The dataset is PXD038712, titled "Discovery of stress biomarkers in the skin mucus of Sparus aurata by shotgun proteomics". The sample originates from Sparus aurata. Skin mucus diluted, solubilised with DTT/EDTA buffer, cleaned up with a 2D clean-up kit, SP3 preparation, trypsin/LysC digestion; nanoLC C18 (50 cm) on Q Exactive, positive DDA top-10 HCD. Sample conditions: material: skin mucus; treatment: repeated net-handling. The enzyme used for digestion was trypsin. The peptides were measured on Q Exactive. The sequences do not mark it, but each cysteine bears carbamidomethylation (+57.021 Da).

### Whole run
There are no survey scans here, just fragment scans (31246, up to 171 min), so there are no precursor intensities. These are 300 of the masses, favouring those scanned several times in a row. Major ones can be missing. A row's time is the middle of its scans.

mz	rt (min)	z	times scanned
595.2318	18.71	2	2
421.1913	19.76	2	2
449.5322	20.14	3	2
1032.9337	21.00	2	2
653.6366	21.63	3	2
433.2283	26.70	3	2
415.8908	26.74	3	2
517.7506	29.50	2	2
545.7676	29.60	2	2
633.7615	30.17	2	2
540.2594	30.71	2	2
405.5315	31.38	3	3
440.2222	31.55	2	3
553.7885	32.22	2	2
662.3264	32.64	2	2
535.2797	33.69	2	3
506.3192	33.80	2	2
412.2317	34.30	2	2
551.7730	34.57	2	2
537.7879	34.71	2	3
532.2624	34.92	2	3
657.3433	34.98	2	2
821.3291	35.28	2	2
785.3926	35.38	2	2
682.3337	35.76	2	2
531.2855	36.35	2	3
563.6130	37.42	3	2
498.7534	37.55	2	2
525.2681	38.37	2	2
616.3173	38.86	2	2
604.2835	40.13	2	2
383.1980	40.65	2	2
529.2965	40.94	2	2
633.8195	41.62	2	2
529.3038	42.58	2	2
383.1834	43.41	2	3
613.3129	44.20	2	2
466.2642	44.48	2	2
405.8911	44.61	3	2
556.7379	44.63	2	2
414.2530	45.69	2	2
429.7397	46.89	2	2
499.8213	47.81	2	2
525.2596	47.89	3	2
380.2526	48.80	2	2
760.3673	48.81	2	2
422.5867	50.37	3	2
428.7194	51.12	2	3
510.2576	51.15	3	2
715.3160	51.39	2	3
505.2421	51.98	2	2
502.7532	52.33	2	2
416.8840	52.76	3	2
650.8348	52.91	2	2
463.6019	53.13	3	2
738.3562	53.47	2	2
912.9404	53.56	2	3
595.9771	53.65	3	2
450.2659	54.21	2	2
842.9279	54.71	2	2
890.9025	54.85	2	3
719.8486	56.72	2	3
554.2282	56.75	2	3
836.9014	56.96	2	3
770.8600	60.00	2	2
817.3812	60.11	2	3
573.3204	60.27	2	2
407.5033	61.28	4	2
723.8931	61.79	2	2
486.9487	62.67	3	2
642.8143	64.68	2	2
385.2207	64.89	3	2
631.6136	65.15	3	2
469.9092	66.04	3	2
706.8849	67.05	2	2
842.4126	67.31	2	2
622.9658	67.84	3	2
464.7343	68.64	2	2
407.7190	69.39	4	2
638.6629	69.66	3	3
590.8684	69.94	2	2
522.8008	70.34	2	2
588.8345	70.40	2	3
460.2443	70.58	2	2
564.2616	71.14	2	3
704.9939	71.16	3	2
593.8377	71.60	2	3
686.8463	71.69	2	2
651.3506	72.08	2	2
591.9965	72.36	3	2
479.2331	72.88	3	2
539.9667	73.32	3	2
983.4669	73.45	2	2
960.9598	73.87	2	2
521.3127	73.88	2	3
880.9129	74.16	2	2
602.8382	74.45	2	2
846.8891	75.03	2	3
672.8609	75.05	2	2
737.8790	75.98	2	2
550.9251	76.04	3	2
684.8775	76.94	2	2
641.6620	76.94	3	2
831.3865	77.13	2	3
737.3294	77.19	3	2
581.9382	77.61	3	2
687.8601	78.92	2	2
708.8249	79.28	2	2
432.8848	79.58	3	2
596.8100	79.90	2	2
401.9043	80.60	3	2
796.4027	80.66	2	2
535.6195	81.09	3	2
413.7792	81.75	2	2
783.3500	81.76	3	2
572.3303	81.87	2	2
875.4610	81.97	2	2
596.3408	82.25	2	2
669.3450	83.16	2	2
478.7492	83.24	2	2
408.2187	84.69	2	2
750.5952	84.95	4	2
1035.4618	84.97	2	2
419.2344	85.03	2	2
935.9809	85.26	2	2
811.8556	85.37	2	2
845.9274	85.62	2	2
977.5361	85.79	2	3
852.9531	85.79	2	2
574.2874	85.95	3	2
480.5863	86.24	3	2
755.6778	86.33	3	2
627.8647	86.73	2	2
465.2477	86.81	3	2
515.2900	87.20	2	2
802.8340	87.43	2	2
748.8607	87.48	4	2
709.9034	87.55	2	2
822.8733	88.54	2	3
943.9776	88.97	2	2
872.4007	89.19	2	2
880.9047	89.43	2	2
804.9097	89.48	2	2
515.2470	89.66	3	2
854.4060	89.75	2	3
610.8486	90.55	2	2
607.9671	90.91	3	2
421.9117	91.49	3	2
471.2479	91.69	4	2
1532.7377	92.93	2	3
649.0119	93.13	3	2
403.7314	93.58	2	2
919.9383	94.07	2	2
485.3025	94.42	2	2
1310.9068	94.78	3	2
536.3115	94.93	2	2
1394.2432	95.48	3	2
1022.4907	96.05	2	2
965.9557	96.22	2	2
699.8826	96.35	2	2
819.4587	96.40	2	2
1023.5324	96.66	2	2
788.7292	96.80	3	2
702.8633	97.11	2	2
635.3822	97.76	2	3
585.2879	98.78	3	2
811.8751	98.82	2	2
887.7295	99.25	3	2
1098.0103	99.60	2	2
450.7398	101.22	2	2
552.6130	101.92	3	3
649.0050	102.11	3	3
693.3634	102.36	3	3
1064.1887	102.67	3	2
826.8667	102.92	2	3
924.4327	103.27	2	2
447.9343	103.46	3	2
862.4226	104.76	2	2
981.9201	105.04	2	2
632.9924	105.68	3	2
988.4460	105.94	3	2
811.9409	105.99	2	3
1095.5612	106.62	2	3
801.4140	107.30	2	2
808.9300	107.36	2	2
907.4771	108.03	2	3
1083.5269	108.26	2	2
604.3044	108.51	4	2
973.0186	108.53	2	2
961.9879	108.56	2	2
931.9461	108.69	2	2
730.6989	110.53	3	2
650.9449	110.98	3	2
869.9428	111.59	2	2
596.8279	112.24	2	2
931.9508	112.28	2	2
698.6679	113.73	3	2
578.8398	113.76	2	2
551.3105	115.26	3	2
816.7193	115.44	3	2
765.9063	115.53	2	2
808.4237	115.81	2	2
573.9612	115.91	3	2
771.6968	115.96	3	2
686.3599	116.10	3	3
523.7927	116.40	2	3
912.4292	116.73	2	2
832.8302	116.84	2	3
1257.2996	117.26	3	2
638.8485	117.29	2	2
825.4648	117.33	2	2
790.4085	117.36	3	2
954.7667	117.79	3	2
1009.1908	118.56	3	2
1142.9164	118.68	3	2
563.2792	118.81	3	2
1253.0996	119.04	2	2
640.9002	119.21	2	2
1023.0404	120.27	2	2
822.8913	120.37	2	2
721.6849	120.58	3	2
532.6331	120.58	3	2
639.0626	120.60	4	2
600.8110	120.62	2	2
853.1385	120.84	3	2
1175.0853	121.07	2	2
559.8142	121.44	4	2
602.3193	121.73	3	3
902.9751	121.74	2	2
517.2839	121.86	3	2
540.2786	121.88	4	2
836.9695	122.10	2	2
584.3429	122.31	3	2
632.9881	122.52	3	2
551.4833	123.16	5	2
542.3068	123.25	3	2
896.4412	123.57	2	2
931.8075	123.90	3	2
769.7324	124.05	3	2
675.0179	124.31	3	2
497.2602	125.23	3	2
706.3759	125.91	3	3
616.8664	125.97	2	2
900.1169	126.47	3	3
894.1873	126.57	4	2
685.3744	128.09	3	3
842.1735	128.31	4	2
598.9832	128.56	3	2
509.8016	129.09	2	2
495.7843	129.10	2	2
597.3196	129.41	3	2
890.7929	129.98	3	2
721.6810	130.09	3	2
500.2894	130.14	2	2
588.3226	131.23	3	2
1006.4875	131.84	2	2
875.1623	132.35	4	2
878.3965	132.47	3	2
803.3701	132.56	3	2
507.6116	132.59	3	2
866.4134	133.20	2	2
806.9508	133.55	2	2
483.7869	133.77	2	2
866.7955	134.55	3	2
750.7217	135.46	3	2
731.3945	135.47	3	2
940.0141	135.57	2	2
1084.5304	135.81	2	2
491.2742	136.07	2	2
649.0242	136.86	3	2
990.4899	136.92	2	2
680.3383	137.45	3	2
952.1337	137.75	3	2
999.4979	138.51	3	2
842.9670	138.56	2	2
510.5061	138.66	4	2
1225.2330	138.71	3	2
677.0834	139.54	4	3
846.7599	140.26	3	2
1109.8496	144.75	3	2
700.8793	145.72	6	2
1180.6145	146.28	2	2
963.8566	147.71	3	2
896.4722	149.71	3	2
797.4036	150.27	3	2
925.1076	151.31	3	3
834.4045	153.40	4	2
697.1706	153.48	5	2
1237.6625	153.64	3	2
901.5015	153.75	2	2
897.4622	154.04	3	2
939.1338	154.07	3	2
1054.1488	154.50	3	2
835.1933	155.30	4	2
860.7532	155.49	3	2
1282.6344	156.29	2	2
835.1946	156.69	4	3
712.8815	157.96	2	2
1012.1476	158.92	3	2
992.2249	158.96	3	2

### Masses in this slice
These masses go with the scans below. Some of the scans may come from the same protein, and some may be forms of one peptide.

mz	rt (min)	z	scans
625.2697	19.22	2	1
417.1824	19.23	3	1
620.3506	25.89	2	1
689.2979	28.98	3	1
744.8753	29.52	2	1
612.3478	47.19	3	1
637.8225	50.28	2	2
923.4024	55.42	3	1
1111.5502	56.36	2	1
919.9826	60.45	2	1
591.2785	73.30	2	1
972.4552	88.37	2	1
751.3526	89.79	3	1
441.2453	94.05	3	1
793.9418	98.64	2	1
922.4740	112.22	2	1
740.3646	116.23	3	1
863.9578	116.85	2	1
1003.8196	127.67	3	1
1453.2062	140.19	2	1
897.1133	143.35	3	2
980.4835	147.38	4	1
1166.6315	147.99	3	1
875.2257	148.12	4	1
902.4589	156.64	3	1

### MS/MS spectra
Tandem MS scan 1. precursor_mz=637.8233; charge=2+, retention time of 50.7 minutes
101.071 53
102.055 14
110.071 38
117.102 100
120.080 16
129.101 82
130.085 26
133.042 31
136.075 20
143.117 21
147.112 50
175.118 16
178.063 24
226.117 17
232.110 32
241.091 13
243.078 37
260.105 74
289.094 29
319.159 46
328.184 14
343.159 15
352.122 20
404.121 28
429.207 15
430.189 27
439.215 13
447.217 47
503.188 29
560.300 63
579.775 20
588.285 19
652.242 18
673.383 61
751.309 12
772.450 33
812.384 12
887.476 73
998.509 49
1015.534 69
Fragment ions: 101.071 immonium Q; 129.101 y1-H2O; 130.085 y1-NH3; 133.042 immonium C(cam); 147.112 y1; 232.110 a2; 260.105 b2; 289.094 internal-CQ; 319.159 y3; 328.184 internal-DVL; 343.159 internal-QDV; 404.121 internal-CQD; 429.207 y4-H2O; 430.189 y4-NH3; 447.217 y4; 503.188 b4; 560.300 y5; 579.775 y10-NH3^2; 588.285 y10^2; 673.383 y6; 772.450 y7; 887.476 y8; 998.509 y9-NH3; 1015.534 y9
Proposed peptide: VCQDVLLQGDK (0.99)

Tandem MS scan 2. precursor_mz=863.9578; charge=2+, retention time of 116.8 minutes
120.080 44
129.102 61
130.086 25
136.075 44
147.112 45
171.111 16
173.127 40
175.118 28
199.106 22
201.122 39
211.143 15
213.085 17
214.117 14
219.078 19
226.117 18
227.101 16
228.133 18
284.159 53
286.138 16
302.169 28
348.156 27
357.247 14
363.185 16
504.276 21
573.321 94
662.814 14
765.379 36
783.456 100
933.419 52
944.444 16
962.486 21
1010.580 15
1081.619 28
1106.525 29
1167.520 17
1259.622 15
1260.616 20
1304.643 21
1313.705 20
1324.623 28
Fragment ions: 129.102 y1-H2O; 130.086 y1-NH3; 147.112 y1; 286.138 b3; 363.185 y3; 573.321 y5; 783.456 y7; 944.444 b9; 1010.580 y9; 1081.619 y10; 1313.705 y12
Proposed peptide: ADVQTMANIPLPLSEK (0.98)

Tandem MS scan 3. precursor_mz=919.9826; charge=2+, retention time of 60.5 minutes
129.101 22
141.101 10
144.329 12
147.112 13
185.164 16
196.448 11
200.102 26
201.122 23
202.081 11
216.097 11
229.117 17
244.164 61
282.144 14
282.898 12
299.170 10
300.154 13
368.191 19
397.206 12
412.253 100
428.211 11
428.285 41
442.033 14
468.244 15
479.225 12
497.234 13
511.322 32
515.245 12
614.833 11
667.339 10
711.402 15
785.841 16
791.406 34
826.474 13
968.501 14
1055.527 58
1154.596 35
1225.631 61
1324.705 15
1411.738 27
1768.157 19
Fragment ions: 129.101 y1-H2O; 147.112 y1; 200.102 internal-AQ; 201.122 a2; 216.097 internal-QS; 229.117 b2; 244.164 y2; 282.144 b3-H2O; 299.170 internal-VAQ; 300.154 b3; 397.206 internal-AEVP; 412.253 y4; 428.211 b4; 497.234 b5-H2O; 511.322 y5; 515.245 b5; 667.339 b7-H2O; 711.402 y7; 968.501 y9; 1055.527 y10; 1154.596 y11; 1225.631 y12; 1324.705 y13; 1411.738 y14
Proposed peptide: EVAQSVAVSQEAEVPAPK (0.99)

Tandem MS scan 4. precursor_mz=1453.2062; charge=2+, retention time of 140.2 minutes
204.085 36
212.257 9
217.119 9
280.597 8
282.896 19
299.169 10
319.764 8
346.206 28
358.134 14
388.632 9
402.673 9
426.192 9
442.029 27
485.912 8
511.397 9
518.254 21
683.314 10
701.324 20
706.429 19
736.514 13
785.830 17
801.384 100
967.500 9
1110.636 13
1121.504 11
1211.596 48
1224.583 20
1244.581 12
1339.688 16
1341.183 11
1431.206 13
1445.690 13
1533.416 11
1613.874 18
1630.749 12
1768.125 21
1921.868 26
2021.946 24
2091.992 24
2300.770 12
Fragment ions: 299.169 internal-NAI; 346.206 y4; 358.134 internal-DGNA; 518.254 y6; 683.314 b7-H2O; 701.324 b7; 801.384 y8; 1211.596 y12; 1339.688 y13; 1630.749 y15; 1921.868 y17; 2091.992 y19
Proposed peptide: LMVDGNAIAVYQCMKPAEIPWGDAGAK (0.90)

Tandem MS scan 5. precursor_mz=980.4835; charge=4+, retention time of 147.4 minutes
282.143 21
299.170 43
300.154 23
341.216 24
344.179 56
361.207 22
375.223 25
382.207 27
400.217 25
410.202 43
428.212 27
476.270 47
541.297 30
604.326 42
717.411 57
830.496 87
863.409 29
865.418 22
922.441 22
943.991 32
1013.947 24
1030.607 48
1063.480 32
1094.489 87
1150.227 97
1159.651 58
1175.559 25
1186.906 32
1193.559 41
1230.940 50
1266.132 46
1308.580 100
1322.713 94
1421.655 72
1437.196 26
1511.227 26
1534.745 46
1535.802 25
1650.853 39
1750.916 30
Fragment ions: 282.143 internal-GLE-H2O; 299.170 internal-LQG; 300.154 internal-GLE; 344.179 b3; 375.223 y3; 428.212 internal-ELQG; 476.270 y4; 604.326 y5; 717.411 y6; 830.496 y7; 943.991 y16^2; 1030.607 y9; 1159.651 y10; 1322.713 y11; 1437.196 y25^2; 1650.853 y14
Proposed peptide: TELQGLEQFSDADHSNFIHVDNVYESILLQTLDK (0.90)

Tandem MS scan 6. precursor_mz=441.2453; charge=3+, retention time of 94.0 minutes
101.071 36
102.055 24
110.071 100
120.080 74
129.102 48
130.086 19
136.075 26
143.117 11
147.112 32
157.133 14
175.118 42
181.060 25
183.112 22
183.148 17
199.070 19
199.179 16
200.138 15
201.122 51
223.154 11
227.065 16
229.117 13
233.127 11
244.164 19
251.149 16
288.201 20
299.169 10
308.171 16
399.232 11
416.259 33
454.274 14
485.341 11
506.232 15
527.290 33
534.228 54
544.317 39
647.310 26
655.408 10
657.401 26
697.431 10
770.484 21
Fragment ions: 101.071 immonium Q; 102.055 a1; 110.071 immonium H; 175.118 y1; 223.154 internal-LH-CO; 227.065 b2-H2O; 251.149 internal-LH; 288.201 y2; 308.171 internal-GLH; 399.232 y3-NH3; 416.259 y3; 454.274 y7^2; 527.290 y4-NH3; 534.228 b5-H2O; 544.317 y4; 647.310 b6-H2O; 657.401 y5; 770.484 y6
Proposed peptide: EDGLHLIQQIR (0.99)

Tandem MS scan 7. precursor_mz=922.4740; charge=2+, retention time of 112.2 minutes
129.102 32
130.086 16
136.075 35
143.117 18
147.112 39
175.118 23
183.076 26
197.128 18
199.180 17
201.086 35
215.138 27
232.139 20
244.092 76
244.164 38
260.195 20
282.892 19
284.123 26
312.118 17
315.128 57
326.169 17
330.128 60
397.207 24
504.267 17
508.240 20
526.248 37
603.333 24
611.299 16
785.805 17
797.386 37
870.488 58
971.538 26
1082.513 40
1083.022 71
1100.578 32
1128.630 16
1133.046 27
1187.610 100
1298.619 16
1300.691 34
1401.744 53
Fragment ions: 129.102 y1-H2O; 130.086 y1-NH3; 147.112 y1; 183.076 b2-H2O; 197.128 internal-IT-H2O; 201.086 b2; 215.138 internal-IT; 260.195 y2; 312.118 b3-H2O; 330.128 b3; 504.267 y4; 526.248 b5-H2O; 603.333 y5; 611.299 internal-PAVVED; 870.488 y8; 971.538 y9; 1100.578 y10; 1187.610 y11; 1300.691 y12; 1401.744 y13
Proposed peptide: EAEITLSETPAVVEDIK (0.90)

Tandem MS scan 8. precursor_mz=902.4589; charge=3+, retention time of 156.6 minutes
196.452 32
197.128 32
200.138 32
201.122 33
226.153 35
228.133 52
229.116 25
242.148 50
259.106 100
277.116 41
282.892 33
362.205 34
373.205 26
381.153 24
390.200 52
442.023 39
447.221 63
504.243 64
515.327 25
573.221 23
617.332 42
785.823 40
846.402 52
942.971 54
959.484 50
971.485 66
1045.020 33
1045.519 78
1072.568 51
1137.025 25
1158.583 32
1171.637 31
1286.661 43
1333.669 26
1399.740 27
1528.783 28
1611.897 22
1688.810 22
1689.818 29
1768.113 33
Fragment ions: 197.128 internal-PV; 200.138 internal-LN-CO; 201.122 internal-ID-CO; 228.133 internal-LN; 229.116 internal-ID; 259.106 b2-H2O; 277.116 b2; 362.205 a3; 390.200 b3; 447.221 b4; 504.243 b5; 617.332 b6; 846.402 y7; 942.971 y16^2; 959.484 y8; 971.485 y17^2; 1045.020 y18^2; 1045.519 y18^2 M+1; 1072.568 y9; 1158.583 y21^2; 1171.637 y10; 1286.661 y11; 1399.740 y12; 1528.783 y13; 1688.810 y14; 1689.818 y14 M+1
Proposed peptide: [+42.0106]-SFLGGLFGPVCEIDVLLNDAENRK (0.99)

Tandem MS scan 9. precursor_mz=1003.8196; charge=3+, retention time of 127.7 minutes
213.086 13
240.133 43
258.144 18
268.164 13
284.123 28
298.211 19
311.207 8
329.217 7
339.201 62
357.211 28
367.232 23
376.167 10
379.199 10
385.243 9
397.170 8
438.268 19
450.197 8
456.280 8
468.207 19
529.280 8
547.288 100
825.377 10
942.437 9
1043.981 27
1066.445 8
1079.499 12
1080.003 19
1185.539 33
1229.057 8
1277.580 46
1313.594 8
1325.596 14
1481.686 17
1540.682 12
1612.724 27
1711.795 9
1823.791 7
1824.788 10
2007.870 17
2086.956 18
Fragment ions: 213.086 internal-PD; 240.133 internal-EK-H2O; 258.144 internal-EK; 284.123 internal-PDA; 298.211 b3; 357.211 internal-VVSA; 367.232 b4-H2O; 376.167 internal-PMF; 379.199 y3; 385.243 b4; 397.170 internal-PSPD; 438.268 b5-H2O; 456.280 b5; 468.207 internal-PSPDA; 529.280 y5-H2O; 547.288 y5; 825.377 y7; 1043.981 y18^2; 1079.499 y19^2; 1080.003 y19^2 M+1; 1185.539 y21^2; 1229.057 y22^2; 1277.580 y23^2; 1325.596 y11; 1481.686 y13; 1612.724 y14; 1711.795 y15; 2086.956 y18
Proposed peptide: VVVSAPSPDAPMFVMGVNEEKYDPATMK (0.99)

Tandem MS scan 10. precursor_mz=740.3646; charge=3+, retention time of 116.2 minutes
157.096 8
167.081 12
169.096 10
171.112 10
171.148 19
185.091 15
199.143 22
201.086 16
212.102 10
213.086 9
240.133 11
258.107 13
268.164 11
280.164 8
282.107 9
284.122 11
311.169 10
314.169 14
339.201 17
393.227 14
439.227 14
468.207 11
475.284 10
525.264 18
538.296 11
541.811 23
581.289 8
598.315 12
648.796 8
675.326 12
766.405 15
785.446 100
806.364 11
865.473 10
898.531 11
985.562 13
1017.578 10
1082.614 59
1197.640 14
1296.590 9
Fragment ions: 171.148 a2; 199.143 b2; 648.796 y11^2; 675.326 y6; 806.364 y7; 1296.590 y11
Proposed peptide: VVVSAPSPDAPM[+15.9949]FVMGVNEEK (0.60)

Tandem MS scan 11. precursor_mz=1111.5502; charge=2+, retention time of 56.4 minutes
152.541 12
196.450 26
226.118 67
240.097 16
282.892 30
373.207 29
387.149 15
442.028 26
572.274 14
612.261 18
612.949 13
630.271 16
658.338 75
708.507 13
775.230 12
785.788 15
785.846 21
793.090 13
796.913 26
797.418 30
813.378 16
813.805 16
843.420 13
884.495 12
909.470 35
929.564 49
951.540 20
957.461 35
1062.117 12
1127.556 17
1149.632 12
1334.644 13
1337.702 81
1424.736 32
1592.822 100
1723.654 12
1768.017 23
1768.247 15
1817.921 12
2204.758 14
Fragment ions: 226.118 internal-PQ; 373.207 y3; 387.149 b4-H2O; 612.261 b6-H2O; 630.271 b6; 658.338 y6; 796.913 y16^2; 797.418 y16^2 M+1; 843.420 y8; 909.470 y18^2; 957.461 y9; 1127.556 y11; 1337.702 y13; 1424.736 y14; 1592.822 y16; 1817.921 y18
Proposed peptide: TSSEPQPASPLAVNGQPSTPEK (0.90)

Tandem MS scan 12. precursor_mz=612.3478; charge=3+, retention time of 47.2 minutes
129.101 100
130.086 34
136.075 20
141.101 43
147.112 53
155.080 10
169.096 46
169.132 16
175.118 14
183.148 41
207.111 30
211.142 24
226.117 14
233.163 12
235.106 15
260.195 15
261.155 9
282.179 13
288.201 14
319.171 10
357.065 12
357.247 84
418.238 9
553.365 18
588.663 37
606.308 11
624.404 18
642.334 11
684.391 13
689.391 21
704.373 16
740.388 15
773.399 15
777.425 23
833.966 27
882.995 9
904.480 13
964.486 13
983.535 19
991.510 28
Fragment ions: 129.101 y1-H2O; 130.086 y1-NH3; 141.101 a2; 147.112 y1; 169.096 b2; 183.148 internal-PL-CO; 211.142 internal-PL; 260.195 y2; 282.179 b3; 357.247 y3; 418.238 b8-H2O^2; 553.365 y5; 588.663 y16^3; 606.308 b11^2; 624.404 y6; 684.391 y12^2; 777.425 y14^2; 833.966 y15^2
Proposed peptide: APLADKKEETQAPVPLK (0.99)

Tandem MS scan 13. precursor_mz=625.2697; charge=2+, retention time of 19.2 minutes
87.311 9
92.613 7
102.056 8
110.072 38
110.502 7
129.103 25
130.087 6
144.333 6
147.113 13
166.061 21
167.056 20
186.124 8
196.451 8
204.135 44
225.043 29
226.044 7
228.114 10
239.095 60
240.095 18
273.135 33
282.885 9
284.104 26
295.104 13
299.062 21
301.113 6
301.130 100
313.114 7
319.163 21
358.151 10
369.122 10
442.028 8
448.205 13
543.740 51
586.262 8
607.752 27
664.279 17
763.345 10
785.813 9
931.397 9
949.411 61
Fragment ions: 102.056 immonium E; 110.072 immonium H; 129.103 y1-H2O; 130.087 y1-NH3; 147.113 y1; 186.124 y2-H2O; 204.135 y2; 273.135 a2; 301.130 b2; 319.163 y3; 358.151 b3; 448.205 y4; 543.740 y10^2; 586.262 b5; 664.279 y6; 763.345 y7; 949.411 y9
Proposed peptide: YHGEVSEEDGK (0.99)

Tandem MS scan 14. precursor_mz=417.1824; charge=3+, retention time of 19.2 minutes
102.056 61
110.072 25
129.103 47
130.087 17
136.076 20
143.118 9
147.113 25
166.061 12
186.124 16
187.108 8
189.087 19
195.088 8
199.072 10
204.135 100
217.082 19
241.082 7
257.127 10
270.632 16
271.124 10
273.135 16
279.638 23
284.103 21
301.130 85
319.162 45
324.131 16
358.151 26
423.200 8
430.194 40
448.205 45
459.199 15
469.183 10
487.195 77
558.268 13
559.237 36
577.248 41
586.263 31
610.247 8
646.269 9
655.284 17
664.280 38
The same neutral mass as scan 13, at another charge and at about the same time. The peaks in common include scan 13's b2, b3, b5, y1, y2, y3, y4 and y6.
Fragment ions: 102.056 immonium E; 110.072 immonium H; 129.103 y1-H2O; 130.087 y1-NH3; 136.076 immonium Y; 147.113 y1; 186.124 y2-H2O; 187.108 y2-NH3; 189.087 internal-SE-CO; 195.088 internal-HG; 199.072 internal-SE-H2O; 204.135 y2; 217.082 internal-SE; 273.135 a2; 301.130 b2; 319.162 y3; 324.131 y6-NH3^2; 358.151 b3; 423.200 internal-HGEV; 430.194 y4-H2O; 448.205 y4; 459.199 a4; 469.183 b4-H2O; 487.195 b4; 558.268 a5; 559.237 y5-H2O; 577.248 y5; 586.263 b5; 646.269 y6-H2O; 655.284 b6-H2O; 664.280 y6
Proposed peptide: YHGEVSEEDGK (0.99)

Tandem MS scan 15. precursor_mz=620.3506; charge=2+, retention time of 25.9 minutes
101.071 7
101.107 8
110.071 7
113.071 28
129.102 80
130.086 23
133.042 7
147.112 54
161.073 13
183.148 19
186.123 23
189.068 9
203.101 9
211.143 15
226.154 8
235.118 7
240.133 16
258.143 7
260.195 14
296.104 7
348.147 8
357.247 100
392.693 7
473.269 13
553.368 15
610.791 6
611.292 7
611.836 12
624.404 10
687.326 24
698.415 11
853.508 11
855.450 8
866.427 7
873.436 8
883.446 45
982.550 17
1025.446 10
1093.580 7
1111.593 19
Against scan 12, this peptide measures about 595.33 Da lighter. The peaks in common include scan 12's y1, y2, y3, y5 and y6.
Fragment ions: 101.071 immonium Q; 101.107 a1; 129.102 y1-H2O; 130.086 y1-NH3; 147.112 y1; 183.148 internal-PL-CO; 211.143 internal-PL; 240.133 b2-H2O; 258.143 b2; 260.195 y2; 357.247 y3; 392.693 b7^2; 553.368 y5; 611.836 precursor-NH3^2; 624.404 y6; 687.326 b6; 853.508 y8; 855.450 a8; 866.427 b8-NH3; 883.446 b8; 982.550 y9; 1093.580 b10; 1111.593 y10
Proposed peptide: KEETQAPVPLK (0.99)

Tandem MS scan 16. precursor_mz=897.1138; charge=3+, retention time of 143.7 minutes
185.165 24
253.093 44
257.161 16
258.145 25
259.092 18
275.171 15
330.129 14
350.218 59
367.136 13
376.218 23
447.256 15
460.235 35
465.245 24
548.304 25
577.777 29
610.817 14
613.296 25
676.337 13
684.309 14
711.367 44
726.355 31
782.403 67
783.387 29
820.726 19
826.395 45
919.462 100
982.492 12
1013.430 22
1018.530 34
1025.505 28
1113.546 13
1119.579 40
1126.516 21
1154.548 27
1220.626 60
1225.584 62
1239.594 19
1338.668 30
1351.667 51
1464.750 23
Fragment ions: 185.165 a2; 253.093 internal-HD; 257.161 y2-H2O; 258.145 y2-NH3; 259.092 internal-EE; 275.171 y2; 330.129 internal-EEA; 350.218 b3; 367.136 internal-HDN; 376.218 y3; 447.256 y4; 460.235 y8^2; 465.245 b4; 548.304 y5; 577.777 b10^2; 610.817 y11^2; 613.296 b11^2; 676.337 y12^2; 711.367 y6; 726.355 b6; 782.403 y7; 826.395 y22^3; 919.462 y8; 982.492 y18^2; 1018.530 y9; 1025.505 b9; 1119.579 y10; 1154.548 b10; 1220.626 y11; 1225.584 b11; 1338.668 b12; 1351.667 y12; 1464.750 y13
Proposed peptide: VIHDNFGIEEALMTTVHAYTATQK (0.99)

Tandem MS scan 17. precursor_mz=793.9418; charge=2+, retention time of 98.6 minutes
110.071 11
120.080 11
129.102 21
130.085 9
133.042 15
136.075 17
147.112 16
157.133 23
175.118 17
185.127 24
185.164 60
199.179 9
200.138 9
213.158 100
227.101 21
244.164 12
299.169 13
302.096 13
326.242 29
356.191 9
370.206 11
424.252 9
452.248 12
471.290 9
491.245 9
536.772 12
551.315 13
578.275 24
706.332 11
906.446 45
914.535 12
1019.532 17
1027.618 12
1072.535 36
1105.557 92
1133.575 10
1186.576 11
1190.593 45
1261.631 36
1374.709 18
Fragment ions: 129.102 y1-H2O; 130.085 y1-NH3; 147.112 y1; 157.133 internal-LA-CO; 185.127 internal-LA; 185.164 a2; 213.158 b2; 326.242 b3; 356.191 internal-LAGN; 491.245 y4; 551.315 b6-NH3; 578.275 y5; 706.332 y6; 906.446 y8; 1019.532 y9; 1133.575 y10; 1190.593 y11; 1261.631 y12; 1374.709 y13
Proposed peptide: VLLAGNLLSQSTQDK (0.99)

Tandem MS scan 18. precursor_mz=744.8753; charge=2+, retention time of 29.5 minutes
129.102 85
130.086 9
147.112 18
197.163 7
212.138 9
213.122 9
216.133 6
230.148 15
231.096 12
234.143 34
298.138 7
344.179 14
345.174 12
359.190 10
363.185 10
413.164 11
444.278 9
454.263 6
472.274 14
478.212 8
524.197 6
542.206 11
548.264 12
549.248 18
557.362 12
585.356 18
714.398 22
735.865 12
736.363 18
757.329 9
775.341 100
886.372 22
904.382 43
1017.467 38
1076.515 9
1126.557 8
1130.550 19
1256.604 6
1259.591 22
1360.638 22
Fragment ions: 129.102 y1-H2O; 130.086 y1-NH3; 147.112 y1; 212.138 b2-H2O; 213.122 b2-NH3; 216.133 y2-H2O; 230.148 b2; 231.096 internal-TE; 234.143 y2; 298.138 internal-PEA; 344.179 internal-TEL; 345.174 y3-H2O; 359.190 b3; 363.185 y3; 413.164 internal-PEAD; 444.278 a4; 454.263 b4-H2O; 472.274 b4; 478.212 y4; 542.206 internal-PEADE; 549.248 y5; 557.362 a5; 585.356 b5; 714.398 b6; 735.865 precursor-H2O^2; 736.363 precursor-NH3^2; 757.329 y7-H2O; 775.341 y7; 886.372 y8-H2O; 904.382 y8; 1017.467 y9; 1126.557 b10; 1130.550 y10; 1259.591 y11; 1360.638 y12
Proposed peptide: KTELIEPEADESK (0.99)

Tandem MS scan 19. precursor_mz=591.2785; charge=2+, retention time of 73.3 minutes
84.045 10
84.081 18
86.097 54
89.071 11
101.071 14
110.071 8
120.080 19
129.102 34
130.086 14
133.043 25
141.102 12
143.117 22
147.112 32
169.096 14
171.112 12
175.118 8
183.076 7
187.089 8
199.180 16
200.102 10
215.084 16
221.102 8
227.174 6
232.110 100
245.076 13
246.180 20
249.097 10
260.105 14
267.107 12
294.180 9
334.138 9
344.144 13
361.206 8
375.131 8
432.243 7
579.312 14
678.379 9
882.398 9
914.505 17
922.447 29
Fragment ions: 84.045 immonium E-H2O; 84.081 immonium K-NH3; 120.080 immonium F; 129.102 y1-H2O; 130.086 y1-NH3; 133.043 a1; 147.112 y1; 232.110 a2; 245.076 internal-DE; 246.180 y2; 260.105 b2; 334.138 internal-FAD; 344.144 internal-VDE; 361.206 y3; 375.131 b3; 432.243 y4; 579.312 y5; 678.379 y6; 922.447 y8
Proposed peptide: CVDEVFADVK (0.99)

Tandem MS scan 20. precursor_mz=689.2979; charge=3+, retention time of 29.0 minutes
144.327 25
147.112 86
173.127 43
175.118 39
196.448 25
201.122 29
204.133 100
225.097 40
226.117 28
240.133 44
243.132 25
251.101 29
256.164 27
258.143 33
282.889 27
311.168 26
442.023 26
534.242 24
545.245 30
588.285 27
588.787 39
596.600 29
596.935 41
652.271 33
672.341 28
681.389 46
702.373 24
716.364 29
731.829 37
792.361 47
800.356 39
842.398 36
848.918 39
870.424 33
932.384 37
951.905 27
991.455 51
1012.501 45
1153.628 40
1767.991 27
Against scan 13, this peptide measures about 816.35 Da heavier. Shared peaks include scan 13's y1 and y2. Shifted by that mass, divided by the ion's charge: that scan's y10^2 to 951.905 (y17^2 here).
Fragment ions: 147.112 y1; 204.133 y2; 251.101 a2; 596.600 y16^3; 596.935 y16^3 M+1; 652.271 b11^2; 731.829 y13^2; 800.356 y14^2; 932.384 y9-NH3; 951.905 y17^2
Proposed peptide: YDSTHGRYHGEVSEEDGK (0.90)

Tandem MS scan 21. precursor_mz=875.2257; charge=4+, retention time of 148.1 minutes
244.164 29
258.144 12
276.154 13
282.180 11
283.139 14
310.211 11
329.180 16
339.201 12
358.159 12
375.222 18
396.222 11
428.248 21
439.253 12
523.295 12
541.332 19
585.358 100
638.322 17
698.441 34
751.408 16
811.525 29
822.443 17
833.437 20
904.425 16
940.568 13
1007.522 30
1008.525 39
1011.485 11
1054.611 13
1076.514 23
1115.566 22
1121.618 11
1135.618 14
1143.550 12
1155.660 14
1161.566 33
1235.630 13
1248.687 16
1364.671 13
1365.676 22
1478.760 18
Fragment ions: 258.144 y2-H2O; 276.154 y2; 283.139 internal-PQG; 310.211 internal-PLV; 329.180 internal-TNI; 375.222 y3; 396.222 internal-PQGI; 428.248 b4; 439.253 internal-PLVE; 541.332 b5; 585.358 y5; 698.441 y6; 811.525 y7; 833.437 b7; 940.568 y8; 1054.611 y9; 1115.566 b10; 1135.618 y20^2; 1155.660 y10
Proposed peptide: IVTNIYEPQGIAFVNTHANFLTNELLPLVEK (0.90)

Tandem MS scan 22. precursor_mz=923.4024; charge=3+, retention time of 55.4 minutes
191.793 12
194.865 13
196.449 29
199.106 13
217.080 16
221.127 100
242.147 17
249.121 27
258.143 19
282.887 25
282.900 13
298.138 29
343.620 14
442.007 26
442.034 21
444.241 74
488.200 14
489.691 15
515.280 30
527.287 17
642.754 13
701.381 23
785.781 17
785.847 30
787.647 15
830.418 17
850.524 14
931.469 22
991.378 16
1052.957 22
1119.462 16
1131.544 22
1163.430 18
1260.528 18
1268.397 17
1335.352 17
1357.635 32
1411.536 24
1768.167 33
Fragment ions: 217.080 internal-SE; 221.127 a2; 249.121 b2; 258.143 y5^2; 298.138 internal-PEA; 444.241 y4; 515.280 y5; 701.381 y7; 830.418 y8; 931.469 y9; 1131.544 y11; 1260.528 y24^2; 1357.635 y13; 1411.536 b13
Proposed peptide: TFSEEAGDDTDKDPEAETESVAPAEK (0.90)

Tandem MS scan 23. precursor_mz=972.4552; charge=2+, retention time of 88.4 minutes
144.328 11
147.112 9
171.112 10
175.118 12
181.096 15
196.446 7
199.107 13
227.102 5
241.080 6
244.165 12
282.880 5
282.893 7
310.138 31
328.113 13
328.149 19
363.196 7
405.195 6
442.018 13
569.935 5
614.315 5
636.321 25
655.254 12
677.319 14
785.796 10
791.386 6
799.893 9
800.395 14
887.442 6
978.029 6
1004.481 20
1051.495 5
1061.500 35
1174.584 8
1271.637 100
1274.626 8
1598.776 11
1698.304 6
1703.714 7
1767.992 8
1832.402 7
Fragment ions: 171.112 internal-LG; 175.118 y1; 181.096 internal-PT-H2O; 199.107 internal-PT; 227.102 internal-EP; 310.138 internal-TEP-H2O; 328.113 b3-H2O; 328.149 internal-TEP; 363.196 y3; 636.321 y12^2; 655.254 b6-H2O; 677.319 y6; 791.386 y15-NH3^2; 799.893 y15^2; 800.395 y15^2 M+1; 1004.481 y9; 1061.500 y10; 1174.584 y11; 1271.637 y12; 1598.776 y15
Proposed peptide: DTEPTEPLGPMVANETSR (0.90)

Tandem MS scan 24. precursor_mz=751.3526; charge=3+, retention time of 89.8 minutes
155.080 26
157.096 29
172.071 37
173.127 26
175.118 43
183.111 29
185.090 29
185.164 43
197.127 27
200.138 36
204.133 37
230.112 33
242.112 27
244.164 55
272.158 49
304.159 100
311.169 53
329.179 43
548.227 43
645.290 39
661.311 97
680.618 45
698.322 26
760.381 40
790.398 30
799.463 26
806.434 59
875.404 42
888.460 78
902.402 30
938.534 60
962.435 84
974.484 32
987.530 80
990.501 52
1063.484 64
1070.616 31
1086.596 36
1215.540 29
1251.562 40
Fragment ions: 173.127 a2; 175.118 y1; 183.111 b2-H2O; 230.112 internal-TQ; 304.159 y2; 311.169 b3-H2O; 329.179 b3; 548.227 y4; 661.311 y5; 760.381 y6; 875.404 y7; 902.402 b8; 962.435 y8; 1063.484 y9; 1251.562 y11
Proposed peptide: VTQISEDEVSTTSDVLEDER (0.99)

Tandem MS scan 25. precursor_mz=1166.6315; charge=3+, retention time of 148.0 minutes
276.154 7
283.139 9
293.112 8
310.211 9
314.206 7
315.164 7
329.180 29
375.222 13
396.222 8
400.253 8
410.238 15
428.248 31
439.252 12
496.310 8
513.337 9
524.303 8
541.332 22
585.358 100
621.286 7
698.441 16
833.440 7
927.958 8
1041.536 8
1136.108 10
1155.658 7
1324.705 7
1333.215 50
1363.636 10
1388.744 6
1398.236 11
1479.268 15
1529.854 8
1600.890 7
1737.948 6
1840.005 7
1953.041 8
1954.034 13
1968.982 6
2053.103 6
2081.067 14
The same neutral mass as scan 21, in a different charge state and at about the same time. The peaks in common include that scan's b4, b5, b7, y2, y3, y5, y6 and y10.
Fragment ions: 276.154 y2; 283.139 internal-PQG; 293.112 internal-YE; 310.211 internal-PLV; 314.206 b3; 315.164 internal-VTN; 329.180 internal-TNI; 375.222 y3; 396.222 internal-PQGI; 400.253 a4; 410.238 b4-H2O; 428.248 b4; 439.252 internal-PLVE; 513.337 a5; 524.303 b5-NH3; 541.332 b5; 585.358 y5; 698.441 y6; 833.440 b7; 1155.658 y10; 1324.705 y24-NH3^2; 1333.215 y24^2; 1388.744 y25-H2O^2; 1479.268 y26^2; 1529.854 y13; 1600.890 y14; 1737.948 y15; 1953.041 y17; 1954.034 y17 M+1
Proposed peptide: IVTNIYEPQGIAFVNTHANFLTNELLPLVEK (0.90)

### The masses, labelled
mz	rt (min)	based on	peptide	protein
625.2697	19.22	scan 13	YHGEVSEEDGK	GAPDHS
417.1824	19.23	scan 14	YHGEVSEEDGK	GAPDHS
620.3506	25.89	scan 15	KEETQAPVPLK	SERBP1
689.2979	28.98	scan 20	YDSTHGRYHGEVSEEDGK	GAPDHS
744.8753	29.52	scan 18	KTELIEPEADESK	SERBP1
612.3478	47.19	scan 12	APLADKKEETQAPVPLK	SERBP1
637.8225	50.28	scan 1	VCQDVLLQGDK	niban1a
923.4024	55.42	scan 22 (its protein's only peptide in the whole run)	TFSEEAGDDTDKDPEAETESVAPAEK	samsn1a (rests on one peptide)
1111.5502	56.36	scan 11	TSSEPQPASPLAVNGQPSTPEK	niban1a
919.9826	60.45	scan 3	EVAQSVAVSQEAEVPAPK	niban1a
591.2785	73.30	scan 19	CVDEVFADVK	CMPK1
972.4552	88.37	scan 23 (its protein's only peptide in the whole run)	DTEPTEPLGPMVANETSR	DENND2D (rests on one peptide)
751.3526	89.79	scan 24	VTQISEDEVSTTSDVLEDER	niban1a
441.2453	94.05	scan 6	EDGLHLIQQIR	RNF31
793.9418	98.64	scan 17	VLLAGNLLSQSTQDK	POLD2
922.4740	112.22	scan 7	EAEITLSETPAVVEDIK	niban1a
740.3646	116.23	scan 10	VVVSAPSPDAPM[+15.9949]FVMGVNEEK (uncertain)	GAPDHS, if the peptide is right
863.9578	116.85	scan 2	ADVQTMANIPLPLSEK	RNF31
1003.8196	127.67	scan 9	VVVSAPSPDAPMFVMGVNEEKYDPATMK	GAPDHS
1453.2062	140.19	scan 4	LMVDGNAIAVYQCMKPAEIPWGDAGAK	GAPDHS
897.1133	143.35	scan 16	VIHDNFGIEEALMTTVHAYTATQK	GAPDHS
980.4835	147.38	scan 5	TELQGLEQFSDADHSNFIHVDNVYESILLQTLDK	niban1a
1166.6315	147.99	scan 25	IVTNIYEPQGIAFVNTHANFLTNELLPLVEK	ITIH3
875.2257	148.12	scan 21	IVTNIYEPQGIAFVNTHANFLTNELLPLVEK	ITIH3
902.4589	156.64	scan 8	[+42.0106]-SFLGGLFGPVCEIDVLLNDAENRK	VPS26A

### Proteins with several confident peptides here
- Scans 1, 3, 5, 7, 11 and 24: 6 peptides of Niban apoptosis regulator 1a (niban1a, A0A671URX7). These scans cover residues 374-384, 514-547, 601-622, 653-670, 738-754 and 857-876 of its 981 residues.
- Scans 2 and 6: 2 peptides of Ring finger protein 31 (RNF31, A0A671YEL0). These scans cover residues 32-47 and 504-514 of its 1112 residues.
- Scans 4, 9, 13, 14, 16 and 20: 5 peptides of Glyceraldehyde-3-phosphate dehydrogenase (GAPDHS, A0A671WFH9). These scans cover residues 48-92, 118-145 and 163-186 of its 335 residues. Scan 10 may belong here too.
- Scans 12, 15 and 18: 3 peptides of SERPINE1 mRNA binding protein 1a (SERBP1, A0A671W122). These scans cover residues 67-83 and 303-315 of its 406 residues.